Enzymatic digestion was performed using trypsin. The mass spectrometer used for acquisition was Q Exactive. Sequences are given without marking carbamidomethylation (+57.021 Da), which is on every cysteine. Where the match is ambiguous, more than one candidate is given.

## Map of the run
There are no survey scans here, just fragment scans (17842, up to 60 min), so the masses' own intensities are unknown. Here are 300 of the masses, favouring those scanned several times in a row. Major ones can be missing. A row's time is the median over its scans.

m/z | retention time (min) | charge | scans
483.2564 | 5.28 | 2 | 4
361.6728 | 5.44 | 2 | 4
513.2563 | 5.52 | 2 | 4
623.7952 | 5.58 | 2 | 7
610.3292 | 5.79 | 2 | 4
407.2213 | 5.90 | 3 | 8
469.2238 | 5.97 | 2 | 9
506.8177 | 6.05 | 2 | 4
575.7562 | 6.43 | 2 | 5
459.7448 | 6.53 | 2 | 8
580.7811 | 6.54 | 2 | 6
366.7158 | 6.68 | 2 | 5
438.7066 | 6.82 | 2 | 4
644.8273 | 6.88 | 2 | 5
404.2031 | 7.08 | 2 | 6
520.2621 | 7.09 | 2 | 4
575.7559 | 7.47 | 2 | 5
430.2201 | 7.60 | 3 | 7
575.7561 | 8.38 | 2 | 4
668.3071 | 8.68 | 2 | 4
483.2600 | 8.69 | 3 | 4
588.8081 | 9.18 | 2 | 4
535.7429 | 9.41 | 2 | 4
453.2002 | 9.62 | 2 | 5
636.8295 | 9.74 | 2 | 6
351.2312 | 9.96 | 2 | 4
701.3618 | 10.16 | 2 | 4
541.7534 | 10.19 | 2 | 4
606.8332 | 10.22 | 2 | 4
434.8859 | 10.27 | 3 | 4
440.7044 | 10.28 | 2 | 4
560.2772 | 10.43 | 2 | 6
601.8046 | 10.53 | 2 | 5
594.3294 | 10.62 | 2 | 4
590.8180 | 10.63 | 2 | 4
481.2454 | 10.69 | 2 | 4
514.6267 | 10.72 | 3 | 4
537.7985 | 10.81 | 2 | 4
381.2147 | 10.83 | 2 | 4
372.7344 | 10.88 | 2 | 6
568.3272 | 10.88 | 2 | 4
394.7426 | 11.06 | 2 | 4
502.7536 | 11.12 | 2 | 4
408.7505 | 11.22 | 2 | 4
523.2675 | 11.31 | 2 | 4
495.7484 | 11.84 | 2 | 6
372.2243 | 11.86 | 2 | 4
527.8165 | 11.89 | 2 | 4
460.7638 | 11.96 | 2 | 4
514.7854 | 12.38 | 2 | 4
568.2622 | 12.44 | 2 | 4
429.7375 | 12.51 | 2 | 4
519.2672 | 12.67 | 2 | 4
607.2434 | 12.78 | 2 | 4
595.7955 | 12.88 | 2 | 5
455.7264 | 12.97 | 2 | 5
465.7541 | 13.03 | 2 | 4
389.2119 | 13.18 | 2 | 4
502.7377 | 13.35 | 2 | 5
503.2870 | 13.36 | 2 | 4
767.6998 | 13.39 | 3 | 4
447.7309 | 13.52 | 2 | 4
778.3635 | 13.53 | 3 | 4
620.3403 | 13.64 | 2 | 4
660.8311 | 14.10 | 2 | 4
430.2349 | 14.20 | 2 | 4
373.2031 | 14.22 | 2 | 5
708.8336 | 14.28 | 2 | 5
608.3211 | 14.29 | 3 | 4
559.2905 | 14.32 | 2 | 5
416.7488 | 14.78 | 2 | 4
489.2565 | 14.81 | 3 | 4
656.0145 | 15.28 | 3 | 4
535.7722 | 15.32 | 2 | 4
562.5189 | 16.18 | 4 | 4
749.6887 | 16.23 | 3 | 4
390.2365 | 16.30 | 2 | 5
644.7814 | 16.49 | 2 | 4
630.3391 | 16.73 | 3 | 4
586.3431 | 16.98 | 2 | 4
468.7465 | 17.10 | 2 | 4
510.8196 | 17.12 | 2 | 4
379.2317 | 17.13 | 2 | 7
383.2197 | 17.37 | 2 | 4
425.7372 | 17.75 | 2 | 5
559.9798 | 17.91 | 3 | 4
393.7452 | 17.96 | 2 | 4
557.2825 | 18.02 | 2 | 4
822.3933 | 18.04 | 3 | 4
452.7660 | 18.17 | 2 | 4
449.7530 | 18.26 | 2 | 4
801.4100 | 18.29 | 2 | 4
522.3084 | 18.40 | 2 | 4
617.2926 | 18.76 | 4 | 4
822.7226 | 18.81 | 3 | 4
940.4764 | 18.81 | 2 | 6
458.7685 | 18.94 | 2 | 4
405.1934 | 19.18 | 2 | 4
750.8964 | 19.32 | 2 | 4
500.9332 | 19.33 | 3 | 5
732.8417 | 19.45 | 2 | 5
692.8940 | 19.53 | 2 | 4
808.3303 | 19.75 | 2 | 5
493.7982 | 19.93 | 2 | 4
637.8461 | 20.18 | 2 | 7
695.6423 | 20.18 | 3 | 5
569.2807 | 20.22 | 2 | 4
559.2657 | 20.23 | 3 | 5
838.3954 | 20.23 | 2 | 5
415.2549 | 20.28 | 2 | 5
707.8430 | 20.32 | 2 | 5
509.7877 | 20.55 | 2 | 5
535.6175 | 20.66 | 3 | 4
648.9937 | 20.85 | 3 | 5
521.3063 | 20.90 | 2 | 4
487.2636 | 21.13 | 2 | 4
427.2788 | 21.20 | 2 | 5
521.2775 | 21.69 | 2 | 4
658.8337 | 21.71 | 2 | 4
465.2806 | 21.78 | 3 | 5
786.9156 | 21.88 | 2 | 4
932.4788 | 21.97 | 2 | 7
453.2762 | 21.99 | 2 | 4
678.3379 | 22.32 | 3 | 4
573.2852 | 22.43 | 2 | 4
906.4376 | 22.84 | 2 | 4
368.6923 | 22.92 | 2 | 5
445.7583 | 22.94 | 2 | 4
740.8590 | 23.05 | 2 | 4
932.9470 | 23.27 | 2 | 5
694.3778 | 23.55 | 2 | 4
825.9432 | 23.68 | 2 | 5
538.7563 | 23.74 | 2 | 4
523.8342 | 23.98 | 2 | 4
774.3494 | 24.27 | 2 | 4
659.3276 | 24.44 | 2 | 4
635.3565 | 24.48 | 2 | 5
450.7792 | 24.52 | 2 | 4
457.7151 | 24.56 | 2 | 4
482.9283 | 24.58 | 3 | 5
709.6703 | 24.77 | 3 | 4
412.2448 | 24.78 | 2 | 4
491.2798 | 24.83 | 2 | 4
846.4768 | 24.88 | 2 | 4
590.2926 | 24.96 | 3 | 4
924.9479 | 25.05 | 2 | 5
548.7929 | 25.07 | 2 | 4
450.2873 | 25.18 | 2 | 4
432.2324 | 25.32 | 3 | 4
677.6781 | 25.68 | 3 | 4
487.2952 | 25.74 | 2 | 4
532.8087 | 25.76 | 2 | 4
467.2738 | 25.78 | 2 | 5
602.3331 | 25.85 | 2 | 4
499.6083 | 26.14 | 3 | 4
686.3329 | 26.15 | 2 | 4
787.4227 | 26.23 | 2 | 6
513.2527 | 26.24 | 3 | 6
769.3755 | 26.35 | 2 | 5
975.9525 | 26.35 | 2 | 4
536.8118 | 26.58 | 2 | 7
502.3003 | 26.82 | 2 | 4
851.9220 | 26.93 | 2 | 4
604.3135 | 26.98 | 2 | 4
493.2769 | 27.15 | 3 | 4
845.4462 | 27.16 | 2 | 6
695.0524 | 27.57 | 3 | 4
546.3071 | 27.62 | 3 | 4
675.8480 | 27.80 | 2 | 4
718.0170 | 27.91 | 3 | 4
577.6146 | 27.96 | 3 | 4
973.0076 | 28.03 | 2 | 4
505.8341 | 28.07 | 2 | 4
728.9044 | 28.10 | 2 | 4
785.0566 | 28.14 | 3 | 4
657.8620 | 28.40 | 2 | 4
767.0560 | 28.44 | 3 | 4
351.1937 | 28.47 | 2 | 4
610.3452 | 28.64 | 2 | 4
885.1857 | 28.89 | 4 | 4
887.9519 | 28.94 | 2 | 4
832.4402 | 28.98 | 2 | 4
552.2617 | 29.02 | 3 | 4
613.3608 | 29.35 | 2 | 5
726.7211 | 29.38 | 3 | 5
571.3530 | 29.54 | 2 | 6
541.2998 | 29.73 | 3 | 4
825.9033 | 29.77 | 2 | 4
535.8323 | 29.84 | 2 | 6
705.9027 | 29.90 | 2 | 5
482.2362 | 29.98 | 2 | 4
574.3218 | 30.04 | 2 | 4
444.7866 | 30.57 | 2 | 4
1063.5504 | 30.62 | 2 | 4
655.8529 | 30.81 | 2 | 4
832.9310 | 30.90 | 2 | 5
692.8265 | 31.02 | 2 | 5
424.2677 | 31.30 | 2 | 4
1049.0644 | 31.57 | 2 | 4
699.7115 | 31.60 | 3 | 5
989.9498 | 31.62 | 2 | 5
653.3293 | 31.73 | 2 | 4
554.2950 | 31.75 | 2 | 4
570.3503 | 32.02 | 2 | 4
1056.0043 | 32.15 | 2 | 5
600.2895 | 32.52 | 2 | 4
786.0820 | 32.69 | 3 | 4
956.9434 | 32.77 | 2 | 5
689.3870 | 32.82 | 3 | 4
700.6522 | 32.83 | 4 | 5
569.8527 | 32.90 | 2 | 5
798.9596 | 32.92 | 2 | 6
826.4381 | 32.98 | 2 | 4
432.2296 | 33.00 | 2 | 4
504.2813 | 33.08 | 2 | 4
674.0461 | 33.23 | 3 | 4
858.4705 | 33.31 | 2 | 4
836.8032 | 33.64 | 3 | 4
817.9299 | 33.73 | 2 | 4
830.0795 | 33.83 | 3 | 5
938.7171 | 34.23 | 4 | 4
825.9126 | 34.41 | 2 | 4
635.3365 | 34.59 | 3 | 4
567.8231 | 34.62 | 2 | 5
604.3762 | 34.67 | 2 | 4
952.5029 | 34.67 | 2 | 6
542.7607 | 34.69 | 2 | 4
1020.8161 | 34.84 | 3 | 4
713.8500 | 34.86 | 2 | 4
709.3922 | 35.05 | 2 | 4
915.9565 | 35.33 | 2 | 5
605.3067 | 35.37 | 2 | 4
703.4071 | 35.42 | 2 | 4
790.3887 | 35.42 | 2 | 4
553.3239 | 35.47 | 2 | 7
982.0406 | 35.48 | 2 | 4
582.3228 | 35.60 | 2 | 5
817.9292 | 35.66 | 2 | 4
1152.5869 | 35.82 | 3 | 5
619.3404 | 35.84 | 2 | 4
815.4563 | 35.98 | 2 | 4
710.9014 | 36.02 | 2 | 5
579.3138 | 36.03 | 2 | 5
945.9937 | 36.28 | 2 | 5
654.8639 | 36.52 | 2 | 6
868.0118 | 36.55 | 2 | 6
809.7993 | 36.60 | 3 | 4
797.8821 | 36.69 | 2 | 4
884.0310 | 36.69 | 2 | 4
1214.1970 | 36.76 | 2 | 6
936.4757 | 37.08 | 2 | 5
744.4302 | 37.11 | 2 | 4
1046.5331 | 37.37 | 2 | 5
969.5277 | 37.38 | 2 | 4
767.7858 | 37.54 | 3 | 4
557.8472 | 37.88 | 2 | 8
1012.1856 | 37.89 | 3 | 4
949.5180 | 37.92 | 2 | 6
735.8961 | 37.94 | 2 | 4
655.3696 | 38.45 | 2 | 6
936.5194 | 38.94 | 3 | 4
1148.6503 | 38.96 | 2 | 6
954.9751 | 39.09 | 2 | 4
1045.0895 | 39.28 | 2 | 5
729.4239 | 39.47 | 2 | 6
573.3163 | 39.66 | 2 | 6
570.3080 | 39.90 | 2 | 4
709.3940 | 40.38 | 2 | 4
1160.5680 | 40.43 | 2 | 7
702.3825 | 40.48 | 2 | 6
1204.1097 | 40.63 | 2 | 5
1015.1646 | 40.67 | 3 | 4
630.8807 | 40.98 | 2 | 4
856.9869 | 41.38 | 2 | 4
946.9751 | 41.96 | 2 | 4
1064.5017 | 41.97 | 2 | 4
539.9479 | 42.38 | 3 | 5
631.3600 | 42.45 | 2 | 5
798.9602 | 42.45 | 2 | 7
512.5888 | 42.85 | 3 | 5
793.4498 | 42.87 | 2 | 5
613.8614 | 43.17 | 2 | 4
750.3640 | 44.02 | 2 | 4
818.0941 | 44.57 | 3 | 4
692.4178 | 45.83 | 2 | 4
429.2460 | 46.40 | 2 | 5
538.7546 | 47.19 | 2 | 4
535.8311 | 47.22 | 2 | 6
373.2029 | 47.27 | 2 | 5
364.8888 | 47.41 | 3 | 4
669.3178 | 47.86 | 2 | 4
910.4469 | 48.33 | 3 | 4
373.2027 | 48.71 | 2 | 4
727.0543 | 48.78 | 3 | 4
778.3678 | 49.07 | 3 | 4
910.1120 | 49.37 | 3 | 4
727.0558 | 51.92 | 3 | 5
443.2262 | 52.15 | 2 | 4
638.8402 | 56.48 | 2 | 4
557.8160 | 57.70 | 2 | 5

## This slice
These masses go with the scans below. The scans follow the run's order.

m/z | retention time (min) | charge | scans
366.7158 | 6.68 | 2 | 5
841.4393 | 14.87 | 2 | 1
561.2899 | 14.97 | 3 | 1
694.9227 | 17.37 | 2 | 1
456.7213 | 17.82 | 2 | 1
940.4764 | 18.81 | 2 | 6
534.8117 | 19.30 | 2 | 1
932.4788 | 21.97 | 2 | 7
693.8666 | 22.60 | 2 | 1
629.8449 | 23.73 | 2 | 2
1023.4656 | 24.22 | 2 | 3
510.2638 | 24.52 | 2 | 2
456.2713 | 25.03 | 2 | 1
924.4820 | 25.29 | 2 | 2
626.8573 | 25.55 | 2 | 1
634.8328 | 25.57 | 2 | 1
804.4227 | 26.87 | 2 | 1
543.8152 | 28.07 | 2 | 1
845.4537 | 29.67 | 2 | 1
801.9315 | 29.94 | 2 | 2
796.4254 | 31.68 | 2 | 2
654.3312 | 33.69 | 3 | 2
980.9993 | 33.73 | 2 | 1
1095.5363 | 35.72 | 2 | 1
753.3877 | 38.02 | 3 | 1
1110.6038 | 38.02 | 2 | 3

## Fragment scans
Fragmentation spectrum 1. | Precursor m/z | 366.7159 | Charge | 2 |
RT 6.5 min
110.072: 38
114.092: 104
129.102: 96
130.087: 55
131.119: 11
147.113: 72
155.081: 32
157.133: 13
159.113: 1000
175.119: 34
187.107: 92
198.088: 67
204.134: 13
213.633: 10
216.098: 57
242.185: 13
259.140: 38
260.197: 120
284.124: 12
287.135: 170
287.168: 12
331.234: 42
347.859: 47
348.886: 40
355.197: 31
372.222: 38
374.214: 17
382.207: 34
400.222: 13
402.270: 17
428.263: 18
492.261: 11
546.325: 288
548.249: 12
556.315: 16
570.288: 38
Annotated peaks: 129.102: y1-H2O+, 130.087: y1-NH3+, 147.113: y1+, 159.113: a2+, 187.107: b2+, 198.088: int GSA-H2O, 216.098: int GSA, 242.185: y2-H2O+, 260.197: y2+, 287.135: int GSAA, 331.234: y3+, 402.270: y4+, 546.325: y6+
Rank 1: SVGSAALK [85%]

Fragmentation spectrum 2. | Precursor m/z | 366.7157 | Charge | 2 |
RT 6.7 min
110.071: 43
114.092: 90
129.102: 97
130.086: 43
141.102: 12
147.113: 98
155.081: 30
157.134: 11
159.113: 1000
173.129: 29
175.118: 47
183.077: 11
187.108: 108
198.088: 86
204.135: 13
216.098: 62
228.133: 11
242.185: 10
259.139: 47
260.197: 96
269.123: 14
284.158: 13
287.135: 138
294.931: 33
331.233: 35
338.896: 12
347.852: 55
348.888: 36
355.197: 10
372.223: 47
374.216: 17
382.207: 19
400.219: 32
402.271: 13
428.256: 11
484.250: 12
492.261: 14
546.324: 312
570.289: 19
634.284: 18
The same precursor as scan 1 and at about the same time. The peaks in common include scan 1's b2+, y1+, y2+, y3+, y4+ and y6+.
Annotated peaks: 129.102: y1-H2O+, 130.086: y1-NH3+, 147.113: y1+, 159.113: a2+, 187.108: b2+, 198.088: int GSA-H2O, 216.098: int GSA, 242.185: y2-H2O+, 260.197: y2+, 287.135: int GSAA, 331.233: y3+, 402.271: y4+, 546.324: y6+
Rank 1: SVGSAALK [85%]

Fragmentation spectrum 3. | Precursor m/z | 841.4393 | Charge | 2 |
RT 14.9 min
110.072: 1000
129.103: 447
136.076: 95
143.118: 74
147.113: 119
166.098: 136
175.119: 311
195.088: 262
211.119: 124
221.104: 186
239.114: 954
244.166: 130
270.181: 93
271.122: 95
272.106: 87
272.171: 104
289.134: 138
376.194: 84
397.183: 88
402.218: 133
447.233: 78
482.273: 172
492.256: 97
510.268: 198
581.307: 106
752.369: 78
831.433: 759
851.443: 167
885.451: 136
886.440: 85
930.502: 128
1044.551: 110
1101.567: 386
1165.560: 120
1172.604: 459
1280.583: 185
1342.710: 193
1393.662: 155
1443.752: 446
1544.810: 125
Annotated peaks: -
Rank 1: not identified

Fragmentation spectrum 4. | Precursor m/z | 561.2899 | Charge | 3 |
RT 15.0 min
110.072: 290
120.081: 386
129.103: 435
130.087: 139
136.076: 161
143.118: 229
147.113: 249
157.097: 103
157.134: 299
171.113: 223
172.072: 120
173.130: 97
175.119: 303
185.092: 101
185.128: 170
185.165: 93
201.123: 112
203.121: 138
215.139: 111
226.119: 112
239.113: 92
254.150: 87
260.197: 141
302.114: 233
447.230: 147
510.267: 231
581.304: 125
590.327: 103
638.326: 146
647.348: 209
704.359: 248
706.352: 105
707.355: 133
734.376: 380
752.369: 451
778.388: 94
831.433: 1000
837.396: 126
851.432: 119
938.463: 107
Annotated peaks: 110.072: imm(H), 239.113: b2+, 447.230: y4+, 510.267: b5+, 581.304: b6+, 638.326: b7+, 647.348: y6+, 734.376: y7+, 752.369: b8+, 831.433: y8+, 851.432: b9+
Rank 1: HTTGIAGNVPSSLGNSR(+14.02) [45%]

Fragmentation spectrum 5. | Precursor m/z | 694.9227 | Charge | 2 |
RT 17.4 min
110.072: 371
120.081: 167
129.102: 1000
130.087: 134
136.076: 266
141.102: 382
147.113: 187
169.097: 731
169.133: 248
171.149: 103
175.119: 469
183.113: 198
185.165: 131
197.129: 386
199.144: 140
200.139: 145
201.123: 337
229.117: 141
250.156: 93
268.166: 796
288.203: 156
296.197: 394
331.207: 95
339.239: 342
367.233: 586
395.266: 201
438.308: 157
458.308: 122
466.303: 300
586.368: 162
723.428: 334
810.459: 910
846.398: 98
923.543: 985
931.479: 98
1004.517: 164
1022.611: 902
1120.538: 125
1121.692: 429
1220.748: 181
Annotated peaks: 110.072: imm(H), 141.102: a2+, 169.097: b2+, 169.133: int PV-CO, 171.149: int VV-CO, 175.119: y1+, 183.113: int IS-H2O, 197.129: int PV, 199.144: int VV, 201.123: int IS, 250.156: b3-H2O+, 268.166: b3+, 288.203: y2+, 296.197: int PVV, 339.239: a4+, 367.233: b4+, 395.266: int PVVV, 438.308: a5+, 458.308: y4+, 466.303: b5+, 586.368: y5+, 723.428: y6+, 810.459: y7+, 923.543: y8+, 1022.611: y9+, 1220.748: y11+
Rank 1: APVVVISHQAVLR [99%]

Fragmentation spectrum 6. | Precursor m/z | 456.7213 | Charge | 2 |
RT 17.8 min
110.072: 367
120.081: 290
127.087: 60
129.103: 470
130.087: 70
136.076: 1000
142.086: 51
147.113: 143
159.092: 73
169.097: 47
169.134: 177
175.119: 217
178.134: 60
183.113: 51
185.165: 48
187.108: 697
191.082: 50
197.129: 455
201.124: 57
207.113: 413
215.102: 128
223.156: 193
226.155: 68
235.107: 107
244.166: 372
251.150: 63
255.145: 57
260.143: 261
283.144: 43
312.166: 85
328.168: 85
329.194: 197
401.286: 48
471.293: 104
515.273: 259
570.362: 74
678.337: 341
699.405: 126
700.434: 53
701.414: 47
Annotated peaks: 136.076: imm(Y), 159.092: imm(W), 175.119: y1+, 207.113: a2+, 235.107: b2+, 255.145: y2-NH3+, 312.166: y3-NH3+, 329.194: y3+, 515.273: y4+, 678.337: y5+
Rank 1: AYYWGPR [95%]

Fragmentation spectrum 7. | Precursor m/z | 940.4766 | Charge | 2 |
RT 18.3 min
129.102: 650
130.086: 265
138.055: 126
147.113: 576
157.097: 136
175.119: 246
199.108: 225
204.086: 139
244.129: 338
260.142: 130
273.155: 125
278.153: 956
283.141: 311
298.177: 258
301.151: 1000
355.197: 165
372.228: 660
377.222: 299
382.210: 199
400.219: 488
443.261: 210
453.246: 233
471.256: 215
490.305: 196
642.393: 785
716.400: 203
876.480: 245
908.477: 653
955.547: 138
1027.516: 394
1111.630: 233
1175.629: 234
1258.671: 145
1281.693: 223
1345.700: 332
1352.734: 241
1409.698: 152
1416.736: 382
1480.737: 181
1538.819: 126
Annotated peaks: 129.102: y1-H2O+, 130.086: y1-NH3+, 147.113: y1+, 157.097: int GV, 244.129: b3+, 260.142: y2-H2O+, 273.155: a4+, 278.153: y2+, 283.141: b4-H2O+, 301.151: b4+, 377.222: y3+, 382.210: b5-H2O+, 400.219: b5+, 443.261: a6+, 453.246: b6-H2O+, 471.256: b6+, 490.305: y4+, 716.400: y6+, 908.477: p-CH4SO++, 1111.630: y10-CH4SO+, 1175.629: y10+, 1258.671: y11-CH4SO+, 1345.700: y12-CH4SO+, 1409.698: y12+, 1416.736: y13-CH4SO+, 1480.737: y13+
Rank 1: SGVGVASM(+15.99)GVM(+15.99)RPELVMK [99%]

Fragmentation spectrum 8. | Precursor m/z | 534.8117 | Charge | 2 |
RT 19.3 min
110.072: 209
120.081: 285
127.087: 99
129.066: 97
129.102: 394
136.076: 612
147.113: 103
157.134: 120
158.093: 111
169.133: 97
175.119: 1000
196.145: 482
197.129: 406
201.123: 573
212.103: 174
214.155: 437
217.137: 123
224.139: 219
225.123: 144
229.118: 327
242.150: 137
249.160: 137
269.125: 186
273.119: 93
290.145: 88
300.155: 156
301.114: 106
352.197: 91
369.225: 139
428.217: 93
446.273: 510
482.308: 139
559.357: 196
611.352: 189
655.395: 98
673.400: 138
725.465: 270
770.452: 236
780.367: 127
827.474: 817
Annotated peaks: 158.093: y1-NH3+, 175.119: y1+, 212.103: int PN, 214.155: a2+, 224.139: b2-H2O+, 225.123: b2-NH3+, 242.150: b2+, 269.125: int GPN, 446.273: y4+, 559.357: y5+, 655.395: y6-H2O+, 673.400: y6+, 770.452: y7+, 827.474: y8+
Rank 1: QLGPNLGTIR [99%]

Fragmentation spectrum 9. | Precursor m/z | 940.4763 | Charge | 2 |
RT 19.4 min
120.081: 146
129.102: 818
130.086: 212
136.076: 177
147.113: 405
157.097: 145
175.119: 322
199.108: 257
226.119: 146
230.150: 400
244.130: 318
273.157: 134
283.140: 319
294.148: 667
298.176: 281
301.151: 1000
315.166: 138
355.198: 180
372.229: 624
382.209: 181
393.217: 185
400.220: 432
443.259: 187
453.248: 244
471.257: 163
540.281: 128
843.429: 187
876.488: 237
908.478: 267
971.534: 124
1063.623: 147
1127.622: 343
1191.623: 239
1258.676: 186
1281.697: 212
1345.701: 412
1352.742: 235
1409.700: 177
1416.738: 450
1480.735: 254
The same precursor as scan 7. A modification may sit on another residue here, which would move the fragments between the two sites. Recurring here: that scan's b3+, b4+, b5+, b6+, y1+, y12+ and y13+.
Annotated peaks: 129.102: y1-H2O+, 130.086: y1-NH3+, 147.113: y1+, 157.097: int GV, 226.119: b3-H2O+, 230.150: y2-CH4SO+, 244.130: b3+, 273.157: a4+, 283.140: b4-H2O+, 294.148: y2+, 301.151: b4+, 315.166: int GVAS, 382.209: b5-H2O+, 393.217: y3+, 400.220: b5+, 443.259: a6+, 453.248: b6-H2O+, 471.257: b6+, 540.281: b7-H2O+, 908.478: p-CH4SO++, 971.534: y8-CH4SO+, 1127.622: y10-CH4SO+, 1191.623: y10+, 1345.701: y12-CH4SO+, 1409.700: y12+, 1416.738: y13-CH4SO+, 1480.735: y13+
Rank 1: SGVGVASMGVM(+15.99)RPELVM(+15.99)K [90%]

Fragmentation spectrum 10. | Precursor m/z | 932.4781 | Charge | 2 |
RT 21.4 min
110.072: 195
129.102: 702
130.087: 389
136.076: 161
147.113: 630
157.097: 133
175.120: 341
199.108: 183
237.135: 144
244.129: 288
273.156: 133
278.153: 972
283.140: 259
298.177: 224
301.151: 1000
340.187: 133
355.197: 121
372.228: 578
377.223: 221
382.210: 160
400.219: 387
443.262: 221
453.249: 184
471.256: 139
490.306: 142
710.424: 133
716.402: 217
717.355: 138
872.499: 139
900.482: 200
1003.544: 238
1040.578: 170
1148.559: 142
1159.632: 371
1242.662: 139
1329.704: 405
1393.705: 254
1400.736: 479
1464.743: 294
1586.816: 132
Against scan 9, the neutral mass is about 16.00 Da lighter. Shared peaks include scan 9's b3+, b4+, b5+, b6+ and y1+. Moved by the same mass: scan 9's y2+ to 278.153, y3+ to 377.223, y12+ to 1393.705, y13+ to 1464.743.
Annotated peaks: 129.102: y1-H2O+, 130.087: y1-NH3+, 147.113: y1+, 157.097: int GV, 244.129: b3+, 273.156: a4+, 278.153: y2+, 283.140: b4-H2O+, 301.151: b4+, 340.187: int PEL, 377.223: y3+, 382.210: b5-H2O+, 400.219: b5+, 443.262: a6+, 453.249: b6-H2O+, 471.256: b6+, 490.306: y4+, 716.402: y6+, 872.499: y7+, 900.482: p-CH4SO++, 1003.544: y8+, 1148.559: b12+, 1159.632: y10+, 1329.704: y12-CH4SO+, 1393.705: y12+, 1400.736: y13-CH4SO+, 1464.743: y13+, 1586.816: b16+
Rank 1: SGVGVASM(+15.99)GVMRPELVMK [99%]

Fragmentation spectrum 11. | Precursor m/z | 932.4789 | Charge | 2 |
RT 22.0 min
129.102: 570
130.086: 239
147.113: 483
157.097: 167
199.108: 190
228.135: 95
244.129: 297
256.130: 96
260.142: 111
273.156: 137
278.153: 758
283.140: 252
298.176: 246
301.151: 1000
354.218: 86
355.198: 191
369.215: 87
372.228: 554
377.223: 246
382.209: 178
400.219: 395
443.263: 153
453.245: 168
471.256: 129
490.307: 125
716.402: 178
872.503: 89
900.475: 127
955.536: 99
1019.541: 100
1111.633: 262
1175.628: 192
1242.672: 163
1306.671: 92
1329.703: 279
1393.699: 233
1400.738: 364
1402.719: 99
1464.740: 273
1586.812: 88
Same precursor as scan 10. A modification may sit on another residue here, which would move the fragments between the two sites. The peaks in common include scan 10's y1+, y2+, y3+, y4+, y6+, y7+, y12+ and y13+.
Annotated peaks: 129.102: y1-H2O+, 130.086: y1-NH3+, 147.113: y1+, 157.097: int GV, 228.135: int GVA, 244.129: b3+, 260.142: y2-H2O+, 273.156: a4+, 278.153: y2+, 283.140: b4-H2O+, 301.151: b4+, 377.223: y3+, 382.209: b5-H2O+, 400.219: b5+, 443.263: a6+, 453.245: b6-H2O+, 471.256: b6+, 490.307: y4+, 716.402: y6+, 872.503: y7+, 900.475: p-CH4SO++, 955.536: y8-CH4SO+, 1019.541: y8+, 1111.633: y10-CH4SO+, 1175.628: y10+, 1242.672: y11-CH4SO+, 1306.671: y11+, 1329.703: y12-CH4SO+, 1393.699: y12+, 1400.738: y13-CH4SO+, 1464.740: y13+, 1586.812: b16+
Rank 1: SGVGVASMGVM(+15.99)RPELVMK [99%]

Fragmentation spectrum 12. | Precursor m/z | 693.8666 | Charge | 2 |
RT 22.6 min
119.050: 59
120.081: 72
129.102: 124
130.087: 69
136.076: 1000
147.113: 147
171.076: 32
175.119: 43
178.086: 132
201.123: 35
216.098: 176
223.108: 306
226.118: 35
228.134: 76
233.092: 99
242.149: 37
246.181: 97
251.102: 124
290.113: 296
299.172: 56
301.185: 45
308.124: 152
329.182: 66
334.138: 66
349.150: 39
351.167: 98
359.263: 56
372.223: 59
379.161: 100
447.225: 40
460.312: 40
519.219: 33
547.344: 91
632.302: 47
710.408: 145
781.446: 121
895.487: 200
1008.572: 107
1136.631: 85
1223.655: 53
Annotated peaks: 129.102: y1-H2O+, 130.087: y1-NH3+, 136.076: imm(Y), 147.113: y1+, 216.098: int SGA, 223.108: a2+, 228.134: int LN, 233.092: b2-H2O+, 242.149: int GAL, 246.181: y2+, 251.102: b2+, 290.113: b3-H2O+, 299.172: int ALN, 308.124: b3+, 329.182: int SGAL, 349.150: int NAY, 351.167: a4+, 359.263: y3+, 379.161: b4+, 460.312: y4+, 547.344: y5+, 710.408: y6+, 781.446: y7+, 895.487: y8+, 1008.572: y9+, 1136.631: y11+, 1223.655: y12+
Rank 1: YSGALNAYSTIVK [99%]

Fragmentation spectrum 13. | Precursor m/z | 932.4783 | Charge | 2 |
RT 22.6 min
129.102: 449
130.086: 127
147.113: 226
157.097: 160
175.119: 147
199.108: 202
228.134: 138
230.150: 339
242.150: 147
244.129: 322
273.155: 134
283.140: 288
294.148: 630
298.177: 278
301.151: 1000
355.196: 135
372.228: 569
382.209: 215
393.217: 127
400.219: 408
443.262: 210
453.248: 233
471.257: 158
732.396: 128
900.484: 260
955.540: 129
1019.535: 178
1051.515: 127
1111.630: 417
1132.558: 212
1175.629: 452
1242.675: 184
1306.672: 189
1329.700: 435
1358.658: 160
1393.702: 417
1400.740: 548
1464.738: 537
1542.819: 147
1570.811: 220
Same precursor as scan 10. A modification may sit on another residue here, which would move the fragments between the two sites. Recurring here: that scan's b3+, b4+, b5+, b6+, y1+, y12+ and y13+.
Annotated peaks: 129.102: y1-H2O+, 130.086: y1-NH3+, 147.113: y1+, 157.097: int GV, 228.134: int GVA, 230.150: y2-CH4SO+, 244.129: b3+, 273.155: a4+, 283.140: b4-H2O+, 294.148: y2+, 301.151: b4+, 382.209: b5-H2O+, 393.217: y3+, 400.219: b5+, 443.262: a6+, 453.248: b6-H2O+, 471.257: b6+, 732.396: y6+, 900.484: p-CH4SO++, 955.540: y8-CH4SO+, 1019.535: y8+, 1111.630: y10-CH4SO+, 1132.558: b12+, 1175.629: y10+, 1242.675: y11-CH4SO+, 1306.672: y11+, 1329.700: y12-CH4SO+, 1358.658: b14+, 1393.702: y12+, 1400.740: y13-CH4SO+, 1464.738: y13+, 1542.819: a16+, 1570.811: b16+
Rank 1: SGVGVASMGVMRPELVM(+15.99)K [99%]

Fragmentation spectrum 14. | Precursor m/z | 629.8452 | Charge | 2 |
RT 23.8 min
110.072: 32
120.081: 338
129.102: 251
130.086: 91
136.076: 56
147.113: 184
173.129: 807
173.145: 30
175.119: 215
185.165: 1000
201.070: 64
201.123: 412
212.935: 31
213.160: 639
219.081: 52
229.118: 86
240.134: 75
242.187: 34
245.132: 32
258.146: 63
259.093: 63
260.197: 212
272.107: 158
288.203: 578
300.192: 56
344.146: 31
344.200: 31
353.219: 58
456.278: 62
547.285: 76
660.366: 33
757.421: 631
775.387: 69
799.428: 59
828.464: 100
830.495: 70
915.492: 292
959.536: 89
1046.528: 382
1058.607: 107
Annotated peaks: 173.129: int LS-CO, 175.119: y1+, 185.165: a2+, 201.070: int MS-H2O, 201.123: int LS, 213.160: b2+, 219.081: int MS, 229.118: int DL, 240.134: int LSG-H2O, 245.132: int IM, 258.146: int LSG, 288.203: y2+, 344.200: b3+, 547.285: y5+, 660.366: y6+, 757.421: y7+, 828.464: y8+, 915.492: y9+, 1046.528: y10+
Rank 1: VIMSAPLSGDLR [99%]

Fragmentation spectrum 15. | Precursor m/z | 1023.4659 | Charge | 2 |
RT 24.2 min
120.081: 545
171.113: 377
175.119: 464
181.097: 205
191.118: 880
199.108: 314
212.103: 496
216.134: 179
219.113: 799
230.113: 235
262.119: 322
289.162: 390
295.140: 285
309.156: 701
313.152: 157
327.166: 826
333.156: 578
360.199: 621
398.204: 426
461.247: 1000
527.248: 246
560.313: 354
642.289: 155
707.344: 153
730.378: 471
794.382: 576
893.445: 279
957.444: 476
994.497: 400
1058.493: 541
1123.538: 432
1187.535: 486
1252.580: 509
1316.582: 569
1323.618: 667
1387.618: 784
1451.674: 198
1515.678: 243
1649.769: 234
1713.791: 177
Annotated peaks: 120.081: imm(F), 171.113: int PT-CO, 175.119: y1+, 181.097: int PT-H2O, 191.118: a2+, 199.108: int PT, 212.103: int NP, 219.113: b2+, 230.113: int TQ, 262.119: int FN, 289.162: y2+, 295.140: int NPT-H2O, 309.156: int PTQ-H2O, 313.152: int NPT, 327.166: int PTQ, 333.156: b3+, 360.199: y3+, 398.204: int PTQA, 461.247: y4+, 527.248: int PTQAE, 560.313: y5+, 642.289: b6-NH3+, 707.344: y6+, 794.382: y7+, 893.445: y8-CH4SO+, 957.444: y8+, 994.497: y9-CH4SO+, 1058.493: y9+, 1123.538: y10-CH4SO+, 1187.535: y10+, 1252.580: y11-CH4SO+, 1316.582: y11+, 1323.618: y12-CH4SO+, 1387.618: y12+, 1451.674: y13-CH4SO+, 1515.678: y13+, 1649.769: y15-CH4SO+
Rank 1: AFNPTQAEETYSM(+15.99)VTANR [99%]

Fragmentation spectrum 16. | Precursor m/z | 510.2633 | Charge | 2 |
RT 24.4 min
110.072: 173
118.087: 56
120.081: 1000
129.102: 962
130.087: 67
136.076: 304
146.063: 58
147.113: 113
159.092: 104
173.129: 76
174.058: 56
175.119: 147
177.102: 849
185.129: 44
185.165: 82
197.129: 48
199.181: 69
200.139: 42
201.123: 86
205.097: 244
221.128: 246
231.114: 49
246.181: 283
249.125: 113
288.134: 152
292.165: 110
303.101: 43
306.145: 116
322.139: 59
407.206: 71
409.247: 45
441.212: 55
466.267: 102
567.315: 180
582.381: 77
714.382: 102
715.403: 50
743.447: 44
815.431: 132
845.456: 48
Annotated peaks: 118.087: y1+, 120.081: imm(F), 136.076: imm(Y), 177.102: a2+, 205.097: b2+, 221.128: int FT-CO, 231.114: int FT-H2O, 246.181: y2+, 249.125: int FT, 288.134: b3-H2O+, 292.165: int YK, 306.145: b3+, 322.139: int TGY, 409.247: y3+, 466.267: y4+, 567.315: y5+, 714.382: y6+, 815.431: y7+
Rank 1: GFTFTGYKV [99%]

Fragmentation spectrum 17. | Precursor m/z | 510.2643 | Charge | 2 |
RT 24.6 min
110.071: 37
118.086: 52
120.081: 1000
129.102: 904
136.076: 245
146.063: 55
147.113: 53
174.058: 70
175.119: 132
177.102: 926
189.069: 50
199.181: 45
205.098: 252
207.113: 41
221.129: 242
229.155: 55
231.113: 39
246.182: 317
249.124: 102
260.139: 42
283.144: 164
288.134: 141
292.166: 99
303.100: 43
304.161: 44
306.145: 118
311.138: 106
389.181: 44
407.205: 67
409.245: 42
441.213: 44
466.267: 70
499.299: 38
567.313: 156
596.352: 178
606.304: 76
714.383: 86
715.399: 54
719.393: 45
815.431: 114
The same precursor as scan 16 and at about the same time. Recurring here: scan 16's b3+, y1+, y2+, y3+, y4+, y5+, y6+ and y7+.
Annotated peaks: 118.086: y1+, 120.081: imm(F), 136.076: imm(Y), 177.102: a2+, 205.098: b2+, 221.129: int FT-CO, 229.155: y2-NH3+, 231.113: int FT-H2O, 246.182: y2+, 249.124: int FT, 288.134: b3-H2O+, 292.166: int YK, 306.145: b3+, 409.245: y3+, 466.267: y4+, 567.313: y5+, 714.383: y6+, 815.431: y7+
Rank 1: GFTFTGYKV [99%]

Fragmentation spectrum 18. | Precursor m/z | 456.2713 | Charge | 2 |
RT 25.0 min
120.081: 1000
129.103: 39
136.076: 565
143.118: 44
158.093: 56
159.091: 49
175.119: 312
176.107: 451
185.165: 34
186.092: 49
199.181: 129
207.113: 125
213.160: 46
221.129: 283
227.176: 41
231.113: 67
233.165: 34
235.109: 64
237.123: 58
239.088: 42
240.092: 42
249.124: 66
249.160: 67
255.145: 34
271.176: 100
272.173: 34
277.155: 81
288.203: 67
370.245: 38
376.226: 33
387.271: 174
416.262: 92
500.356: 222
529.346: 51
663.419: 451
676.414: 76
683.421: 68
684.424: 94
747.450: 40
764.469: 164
Annotated peaks: 120.081: imm(F), 136.076: imm(Y), 158.093: y1-NH3+, 175.119: y1+, 185.165: int LV-CO, 213.160: int LV, 221.129: a2+, 231.113: b2-H2O+, 249.124: b2+, 249.160: int YL-CO, 271.176: y2-NH3+, 277.155: int YL, 288.203: y2+, 370.245: y3-NH3+, 376.226: int YLV, 387.271: y3+, 500.356: y4+, 663.419: y5+, 764.469: y6+
Rank 1: FTYLVIR [99%]

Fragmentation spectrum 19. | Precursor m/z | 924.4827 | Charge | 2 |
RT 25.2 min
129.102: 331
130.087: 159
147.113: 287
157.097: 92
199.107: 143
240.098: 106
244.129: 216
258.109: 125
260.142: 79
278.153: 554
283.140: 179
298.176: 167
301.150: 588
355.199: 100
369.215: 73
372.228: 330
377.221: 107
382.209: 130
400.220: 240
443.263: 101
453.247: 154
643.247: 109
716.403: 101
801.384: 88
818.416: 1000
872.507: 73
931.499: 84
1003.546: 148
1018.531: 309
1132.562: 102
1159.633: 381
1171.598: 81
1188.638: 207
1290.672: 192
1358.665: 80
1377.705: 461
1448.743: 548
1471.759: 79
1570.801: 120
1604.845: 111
Against scan 10, the neutral mass is about 15.99 Da lighter. The peaks in common include scan 10's b5+, y1+, y2+, y3+, y6+, y7+, y8+ and y10+. Shifted by that mass: scan 10's b12+ to 1132.562, b16+ to 1570.801, y12+ to 1377.705, y13+ to 1448.743.
Annotated peaks: 129.102: y1-H2O+, 130.087: y1-NH3+, 147.113: y1+, 157.097: int GV, 244.129: b3+, 260.142: y2-H2O+, 278.153: y2+, 283.140: b4-H2O+, 301.150: b4+, 377.221: y3+, 382.209: b5-H2O+, 400.220: b5+, 453.247: b6-H2O+, 716.403: y6+, 872.507: y7+, 1003.546: y8+, 1132.562: b12+, 1159.633: y10+, 1290.672: y11+, 1358.665: b14+, 1377.705: y12+, 1448.743: y13+, 1570.801: b16+, 1604.845: y15+
Rank 1: SGVGVASMGVMRPELVMK [99%]

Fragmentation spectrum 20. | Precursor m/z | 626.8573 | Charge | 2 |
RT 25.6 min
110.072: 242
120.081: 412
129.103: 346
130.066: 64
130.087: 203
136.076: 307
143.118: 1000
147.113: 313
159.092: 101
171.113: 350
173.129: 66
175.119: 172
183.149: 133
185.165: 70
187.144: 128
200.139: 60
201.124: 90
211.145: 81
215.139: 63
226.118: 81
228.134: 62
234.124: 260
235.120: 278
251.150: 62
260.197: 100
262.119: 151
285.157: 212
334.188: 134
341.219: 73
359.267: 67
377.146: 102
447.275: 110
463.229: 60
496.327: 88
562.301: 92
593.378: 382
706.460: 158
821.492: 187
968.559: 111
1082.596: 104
Annotated peaks: 110.072: imm(H), 120.081: imm(F), 129.103: y1-H2O+, 130.087: y1-NH3+, 143.118: a2+, 147.113: y1+, 171.113: b2+, 183.149: int LP-CO, 200.139: int IN-CO, 211.145: int LP, 228.134: int IN, 234.124: int NF-CO, 235.120: int PH, 251.150: int HI, 262.119: int NF, 285.157: b3+, 359.267: y3+, 377.146: int NFD, 447.275: int PHIV, 463.229: int DLPH, 496.327: y4+, 593.378: y5+, 706.460: y6+, 821.492: y7+, 968.559: y8+, 1082.596: y9+
Rank 1: GINFDLPHIVK [99%]

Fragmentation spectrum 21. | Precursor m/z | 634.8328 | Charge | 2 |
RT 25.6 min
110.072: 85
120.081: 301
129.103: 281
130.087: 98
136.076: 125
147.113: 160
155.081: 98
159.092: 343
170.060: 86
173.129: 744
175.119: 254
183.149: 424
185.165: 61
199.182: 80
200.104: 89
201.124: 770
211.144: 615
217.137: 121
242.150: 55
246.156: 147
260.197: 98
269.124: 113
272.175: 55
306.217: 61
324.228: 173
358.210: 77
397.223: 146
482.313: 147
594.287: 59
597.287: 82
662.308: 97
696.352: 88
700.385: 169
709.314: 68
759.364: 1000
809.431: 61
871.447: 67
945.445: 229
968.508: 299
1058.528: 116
Annotated peaks: 159.092: imm(W), 175.119: y1+, 183.149: a2+, 211.144: b2+, 246.156: y2+, 306.217: b3-H2O+, 324.228: b3+, 397.223: int PLW, 662.308: y6+, 759.364: y7+, 945.445: y8+, 1058.528: y9+
Rank 1: LPLWPSEEAAR [99%]

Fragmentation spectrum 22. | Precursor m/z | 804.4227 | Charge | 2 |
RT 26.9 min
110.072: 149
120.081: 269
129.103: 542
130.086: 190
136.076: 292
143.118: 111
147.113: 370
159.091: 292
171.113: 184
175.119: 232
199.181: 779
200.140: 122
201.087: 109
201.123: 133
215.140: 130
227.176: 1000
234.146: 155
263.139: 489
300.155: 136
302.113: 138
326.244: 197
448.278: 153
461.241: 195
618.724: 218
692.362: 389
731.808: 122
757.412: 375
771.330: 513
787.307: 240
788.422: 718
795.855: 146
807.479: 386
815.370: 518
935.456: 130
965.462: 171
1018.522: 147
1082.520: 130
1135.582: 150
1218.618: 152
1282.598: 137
Annotated peaks: 120.081: imm(F), 129.103: y1-H2O+, 130.086: y1-NH3+, 147.113: y1+, 199.181: a2+, 227.176: b2+, 234.146: y2+, 300.155: int VAE, 326.244: b3+, 448.278: y4+, 788.422: y7+, 935.456: y8+, 1018.522: y9-CH4SO+, 1082.520: y9+, 1282.598: y11+
Rank 1: LLVAEFM(+15.99)PNETLSK [99%]

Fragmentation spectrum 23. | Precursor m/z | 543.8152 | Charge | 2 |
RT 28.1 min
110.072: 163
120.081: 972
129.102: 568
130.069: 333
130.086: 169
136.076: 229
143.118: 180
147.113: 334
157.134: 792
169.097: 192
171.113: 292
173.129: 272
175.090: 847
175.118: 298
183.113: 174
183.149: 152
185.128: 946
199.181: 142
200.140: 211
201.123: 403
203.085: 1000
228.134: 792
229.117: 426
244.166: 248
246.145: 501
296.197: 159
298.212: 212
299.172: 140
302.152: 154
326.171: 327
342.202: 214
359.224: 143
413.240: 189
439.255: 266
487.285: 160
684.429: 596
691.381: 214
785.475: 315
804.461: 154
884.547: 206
Annotated peaks: 129.102: y1-H2O+, 130.086: y1-NH3+, 147.113: y1+, 175.090: a2+, 203.085: b2+, 302.152: b3+, 326.171: int PLD, 342.202: int LDL, 439.255: int PLDL, 684.429: y6+, 785.475: y7+, 884.547: y8+
Rank 1: MAVTPLDLVK [80%]

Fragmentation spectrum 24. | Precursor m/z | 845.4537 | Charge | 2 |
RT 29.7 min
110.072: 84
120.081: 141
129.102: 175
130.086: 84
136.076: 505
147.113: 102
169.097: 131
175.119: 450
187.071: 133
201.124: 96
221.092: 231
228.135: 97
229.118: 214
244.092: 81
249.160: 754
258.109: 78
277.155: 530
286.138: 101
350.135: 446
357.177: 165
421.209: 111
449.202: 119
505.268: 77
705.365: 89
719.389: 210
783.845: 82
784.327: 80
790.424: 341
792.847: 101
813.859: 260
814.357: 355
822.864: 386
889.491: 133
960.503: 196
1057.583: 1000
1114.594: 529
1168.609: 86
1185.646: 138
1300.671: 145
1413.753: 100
Annotated peaks: 136.076: imm(Y), 169.097: int PA, 175.119: y1+, 201.124: int LD-CO, 228.135: int VAG, 229.118: int LD, 244.092: int DQ, 249.160: a2+, 277.155: b2+, 357.177: int LDQ, 505.268: b4+, 719.389: y7+, 790.424: y8+, 889.491: y9+, 1057.583: y11+, 1168.609: y12-NH3+, 1185.646: y12+, 1300.671: y13+, 1413.753: y14+
Rank 1: YILDQPAVAGSMIGVR [99%]

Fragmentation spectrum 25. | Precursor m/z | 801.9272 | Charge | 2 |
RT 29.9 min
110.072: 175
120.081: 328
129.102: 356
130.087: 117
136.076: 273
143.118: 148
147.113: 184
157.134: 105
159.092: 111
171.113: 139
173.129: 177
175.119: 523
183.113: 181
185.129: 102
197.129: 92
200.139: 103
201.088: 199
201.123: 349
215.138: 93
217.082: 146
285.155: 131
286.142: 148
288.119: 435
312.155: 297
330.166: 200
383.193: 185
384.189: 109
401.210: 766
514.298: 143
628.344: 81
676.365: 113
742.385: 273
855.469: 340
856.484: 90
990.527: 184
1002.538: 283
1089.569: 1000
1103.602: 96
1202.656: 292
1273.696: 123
Annotated peaks: 120.081: imm(F), 157.134: int AI-CO, 173.129: a2+, 175.119: y1+, 183.113: b2-H2O+, 185.129: int AI, 201.088: int EA, 201.123: b2+, 217.082: int SE, 288.119: int SEA, 312.155: b3-H2O+, 330.166: b3+, 383.193: b4-H2O+, 384.189: y3-NH3+, 401.210: b4+, 514.298: y4+, 628.344: y5+, 742.385: y6+, 855.469: y7+, 1002.538: y8+, 1089.569: b10+, 1202.656: b11+, 1273.696: y11+
Rank 1: LSEAISFINNLPER [99%]

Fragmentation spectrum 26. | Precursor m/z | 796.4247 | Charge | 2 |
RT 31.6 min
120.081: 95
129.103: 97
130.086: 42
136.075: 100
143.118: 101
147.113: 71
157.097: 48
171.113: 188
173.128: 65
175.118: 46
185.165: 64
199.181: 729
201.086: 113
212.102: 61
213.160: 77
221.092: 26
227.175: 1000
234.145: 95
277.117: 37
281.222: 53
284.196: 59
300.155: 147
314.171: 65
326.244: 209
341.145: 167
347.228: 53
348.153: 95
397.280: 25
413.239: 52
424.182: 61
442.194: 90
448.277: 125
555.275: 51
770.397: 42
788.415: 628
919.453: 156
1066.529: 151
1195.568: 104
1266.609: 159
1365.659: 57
Against scan 22, this peptide measures about 16.00 Da lighter. Shared peaks include that scan's b2+, b3+, y1+, y2+, y4+ and y7+. Moved by the same mass: scan 22's y8+ to 919.453, y9+ to 1066.529, y11+ to 1266.609.
Annotated peaks: 120.081: imm(F), 129.103: y1-H2O+, 130.086: y1-NH3+, 143.118: int VA-CO, 147.113: y1+, 171.113: int VA, 185.165: int LV-CO, 199.181: a2+, 201.086: int AE, 212.102: int PN, 213.160: int LV, 227.175: b2+, 234.145: y2+, 277.117: int EF, 284.196: int LVA, 300.155: int VAE, 326.244: b3+, 341.145: int PNE, 347.228: y3+, 348.153: int AEF, 397.280: b4+, 413.239: int LVAE, 442.194: int PNET, 448.277: y4+, 555.275: int PNETL, 770.397: y7-H2O+, 788.415: y7+, 919.453: y8+, 1066.529: y9+, 1195.568: y10+, 1266.609: y11+, 1365.659: y12+
Rank 1: LLVAEFMPNETLSK [99%]

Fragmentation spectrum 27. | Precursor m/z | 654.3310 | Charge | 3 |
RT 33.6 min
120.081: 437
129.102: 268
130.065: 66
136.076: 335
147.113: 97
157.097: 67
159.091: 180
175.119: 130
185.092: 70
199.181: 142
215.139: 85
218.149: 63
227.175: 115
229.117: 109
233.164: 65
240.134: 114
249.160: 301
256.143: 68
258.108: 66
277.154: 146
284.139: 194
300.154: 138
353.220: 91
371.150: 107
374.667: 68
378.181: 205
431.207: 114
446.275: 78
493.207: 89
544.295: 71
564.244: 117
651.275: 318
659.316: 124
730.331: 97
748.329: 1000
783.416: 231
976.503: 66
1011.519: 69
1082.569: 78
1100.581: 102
Annotated peaks: 120.081: imm(F), 129.102: y1-H2O+, 147.113: y1+, 157.097: int PS-CO, 159.091: imm(W), 185.092: int PS, 218.149: y2+, 229.117: int LD, 240.134: b2-H2O+, 256.143: int PW-CO, 284.139: int PW, 300.154: int LDA, 353.220: b3-H2O+, 374.667: y7++, 378.181: y3+, 431.207: y8++, 493.207: y4+, 544.295: int LPWF, 564.244: y5+, 651.275: y6+, 659.316: int PWFLD, 748.329: y7+, 783.416: b6-H2O+, 1011.519: b8-H2O+, 1082.569: b9-H2O+, 1100.581: b9+
Rank 1: EKLPWFLDALPSADCAK [99%]

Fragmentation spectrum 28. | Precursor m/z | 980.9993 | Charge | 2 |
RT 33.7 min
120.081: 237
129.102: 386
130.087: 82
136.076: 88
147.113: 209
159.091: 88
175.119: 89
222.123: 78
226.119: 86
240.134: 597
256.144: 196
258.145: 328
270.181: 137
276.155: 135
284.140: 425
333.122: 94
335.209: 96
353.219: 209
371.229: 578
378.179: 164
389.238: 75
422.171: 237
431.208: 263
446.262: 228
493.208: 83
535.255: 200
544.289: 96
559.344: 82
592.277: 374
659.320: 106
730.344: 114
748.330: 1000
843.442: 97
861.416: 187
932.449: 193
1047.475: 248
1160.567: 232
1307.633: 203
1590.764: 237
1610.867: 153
The same neutral mass as scan 27, in a different charge state and at about the same time. The peaks in common include scan 27's y1+, y3+, y4+, y7+ and y8++.
Annotated peaks: 120.081: imm(F), 129.102: y1-H2O+, 130.087: y1-NH3+, 147.113: y1+, 159.091: imm(W), 240.134: b2-H2O+, 256.144: int PW-CO, 258.145: b2+, 284.140: int PW, 353.219: b3-H2O+, 371.229: b3+, 378.179: y3+, 431.208: y8++, 493.208: y4+, 544.289: int LPWF, 659.320: int PWFLD, 748.330: y7+, 861.416: y8+, 932.449: y9+, 1047.475: y10+, 1160.567: y11+, 1307.633: y12+, 1590.764: y14+
Rank 1: EKLPWFLDALPSADCAK [99%]

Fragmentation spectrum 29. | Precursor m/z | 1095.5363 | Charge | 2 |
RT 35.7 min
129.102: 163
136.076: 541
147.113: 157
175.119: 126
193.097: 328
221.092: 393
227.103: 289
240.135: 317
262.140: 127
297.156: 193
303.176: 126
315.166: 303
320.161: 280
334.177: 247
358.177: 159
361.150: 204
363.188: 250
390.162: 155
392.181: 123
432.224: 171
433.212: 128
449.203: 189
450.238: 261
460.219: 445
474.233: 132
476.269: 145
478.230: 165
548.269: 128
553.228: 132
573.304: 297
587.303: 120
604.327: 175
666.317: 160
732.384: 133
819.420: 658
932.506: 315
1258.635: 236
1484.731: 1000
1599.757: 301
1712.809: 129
Annotated peaks: 129.102: y1-H2O+, 136.076: imm(Y), 147.113: y1+, 193.097: int GY-CO, 221.092: int GY, 227.103: int PE, 240.135: b3-H2O+, 262.140: y2+, 297.156: b4-H2O+, 315.166: b4+, 320.161: int VGY, 334.177: int GYL, 363.188: y3+, 392.181: int YLD, 449.203: int GYLD, 450.238: a5+, 460.219: b5-H2O+, 476.269: y4+, 478.230: b5+, 553.228: int PEYY, 573.304: b6-H2O+, 587.303: y5-NH3+, 604.327: y5+, 666.317: int PEYYI, 732.384: y6+, 819.420: y7+, 932.506: y8+, 1258.635: y10+, 1484.731: y12+, 1599.757: y13+
Rank 1: GTVGYLDPEYYISQQLTDK [99%]

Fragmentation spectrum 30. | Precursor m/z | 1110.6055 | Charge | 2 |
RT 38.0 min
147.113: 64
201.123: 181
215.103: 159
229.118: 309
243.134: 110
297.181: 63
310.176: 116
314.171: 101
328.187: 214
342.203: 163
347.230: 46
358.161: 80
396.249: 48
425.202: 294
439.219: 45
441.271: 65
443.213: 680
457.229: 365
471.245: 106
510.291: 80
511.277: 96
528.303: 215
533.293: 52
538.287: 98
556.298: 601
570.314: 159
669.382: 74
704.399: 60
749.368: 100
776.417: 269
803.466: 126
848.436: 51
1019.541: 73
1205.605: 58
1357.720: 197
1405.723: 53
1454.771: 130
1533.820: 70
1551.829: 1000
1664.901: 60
Annotated peaks: 147.113: y1+, 201.123: a2+, 215.103: int VD, 229.118: b2+, 243.134: int EL, 310.176: b3-H2O+, 314.171: int VVD, 328.187: b3+, 342.203: int DII, 347.230: y3+, 425.202: b4-H2O+, 441.271: int VDII, 443.213: b4+, 528.303: a5+, 533.293: y5+, 538.287: b5-H2O+, 556.298: b5+, 669.382: b6+, 749.368: y7+, 776.417: y15++, 848.436: y8+, 1357.720: y13+, 1454.771: y14+, 1533.820: y15-H2O+, 1551.829: y15+, 1664.901: y16+
Rank 1: EVVDIIPPGPELLVSEGESIK [99%]

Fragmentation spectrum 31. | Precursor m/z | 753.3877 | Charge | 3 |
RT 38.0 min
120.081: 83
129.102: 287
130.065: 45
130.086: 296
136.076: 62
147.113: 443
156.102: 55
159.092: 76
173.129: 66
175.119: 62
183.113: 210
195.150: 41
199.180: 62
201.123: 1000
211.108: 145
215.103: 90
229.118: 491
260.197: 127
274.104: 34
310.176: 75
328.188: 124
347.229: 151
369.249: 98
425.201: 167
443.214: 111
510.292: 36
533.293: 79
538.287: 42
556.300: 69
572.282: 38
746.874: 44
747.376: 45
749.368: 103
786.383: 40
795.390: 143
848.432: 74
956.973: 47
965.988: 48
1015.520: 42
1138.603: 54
Against scan 30, this peptide measures about 37.94 Da heavier. Shared peaks include that scan's b3+, b4+, b5+, y1+, y3+, y5+, y7+ and y8+. Moved by the same mass, divided by the ion's charge: that scan's y15++ to 795.390.
Annotated peaks: 129.102: y1-H2O+, 130.086: y1-NH3+, 147.113: y1+, 201.123: a2+, 211.108: b2-H2O+, 215.103: int VD, 229.118: b2+, 260.197: y2+, 274.104: int SEG, 310.176: b3-H2O+, 328.188: b3+, 347.229: y3+, 425.201: b4-H2O+, 443.214: b4+, 533.293: y5+, 538.287: b5-H2O+, 556.300: b5+, 749.368: y7+, 786.383: y15-H2O++, 795.390: y15++, 848.432: y8+, 965.988: y18++, 1015.520: y19++
Rank 1: EVVDIIPPGPELLVSEGESIK and a calcium ion in place of two protons (+37.947 Da), position not fixed by the fragments [90%]

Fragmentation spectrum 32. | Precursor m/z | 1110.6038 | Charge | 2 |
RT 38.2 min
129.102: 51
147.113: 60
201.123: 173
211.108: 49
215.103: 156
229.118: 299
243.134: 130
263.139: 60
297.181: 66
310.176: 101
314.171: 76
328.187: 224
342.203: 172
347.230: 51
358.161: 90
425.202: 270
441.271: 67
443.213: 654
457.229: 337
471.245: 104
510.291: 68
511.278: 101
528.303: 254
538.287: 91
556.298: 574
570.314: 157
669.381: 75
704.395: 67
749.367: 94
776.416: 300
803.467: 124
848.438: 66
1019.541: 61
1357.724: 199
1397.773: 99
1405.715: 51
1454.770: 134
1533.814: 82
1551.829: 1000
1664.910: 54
Same precursor as scan 30 and at about the same time. Recurring here: scan 30's y3+, y7+, y8+, y13+, y14+, y15+, y15++ and y16+.
Annotated peaks: 129.102: y1-H2O+, 147.113: y1+, 201.123: a2+, 211.108: b2-H2O+, 215.103: int VD, 229.118: b2+, 243.134: int EL, 310.176: b3-H2O+, 314.171: int VVD, 328.187: b3+, 342.203: int DII, 347.230: y3+, 425.202: b4-H2O+, 441.271: int VDII, 443.213: b4+, 528.303: a5+, 538.287: b5-H2O+, 556.298: b5+, 669.381: b6+, 749.367: y7+, 776.416: y15++, 848.438: y8+, 1357.724: y13+, 1454.770: y14+, 1533.814: y15-H2O+, 1551.829: y15+, 1664.910: y16+
Rank 1: EVVDIIPPGPELLVSEGESIK [99%]

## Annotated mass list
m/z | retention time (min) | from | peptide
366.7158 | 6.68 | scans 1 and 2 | SVGSAALK
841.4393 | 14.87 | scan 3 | unknown
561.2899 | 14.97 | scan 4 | HTTGIAGNVPSSLGNSR(+14.02) (only a guess)
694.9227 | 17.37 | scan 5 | APVVVISHQAVLR
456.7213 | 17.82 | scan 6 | AYYWGPR
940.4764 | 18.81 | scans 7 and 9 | SGVGVASM(+15.99)GVM(+15.99)RPELVMK
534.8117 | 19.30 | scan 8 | QLGPNLGTIR
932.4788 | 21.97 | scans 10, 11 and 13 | SGVGVASM(+15.99)GVMRPELVMK
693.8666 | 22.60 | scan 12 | YSGALNAYSTIVK
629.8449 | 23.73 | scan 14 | VIMSAPLSGDLR
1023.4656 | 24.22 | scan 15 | AFNPTQAEETYSM(+15.99)VTANR
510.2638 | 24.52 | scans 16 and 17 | GFTFTGYKV
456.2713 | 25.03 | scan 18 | FTYLVIR
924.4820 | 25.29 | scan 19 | SGVGVASMGVMRPELVMK
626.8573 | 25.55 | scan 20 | GINFDLPHIVK
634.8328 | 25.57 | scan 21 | LPLWPSEEAAR
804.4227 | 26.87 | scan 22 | LLVAEFM(+15.99)PNETLSK
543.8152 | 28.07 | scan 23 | MAVTPLDLVK (uncertain)
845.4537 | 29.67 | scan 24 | YILDQPAVAGSMIGVR
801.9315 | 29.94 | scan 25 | LSEAISFINNLPER
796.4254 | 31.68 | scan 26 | LLVAEFMPNETLSK
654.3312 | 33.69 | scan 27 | EKLPWFLDALPSADCAK
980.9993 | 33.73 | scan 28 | EKLPWFLDALPSADCAK
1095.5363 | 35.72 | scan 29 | GTVGYLDPEYYISQQLTDK
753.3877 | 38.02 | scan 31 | EVVDIIPPGPELLVSEGESIK and a calcium ion in place of two protons (+37.947 Da), position not fixed by the fragments
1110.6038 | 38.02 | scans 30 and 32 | EVVDIIPPGPELLVSEGESIK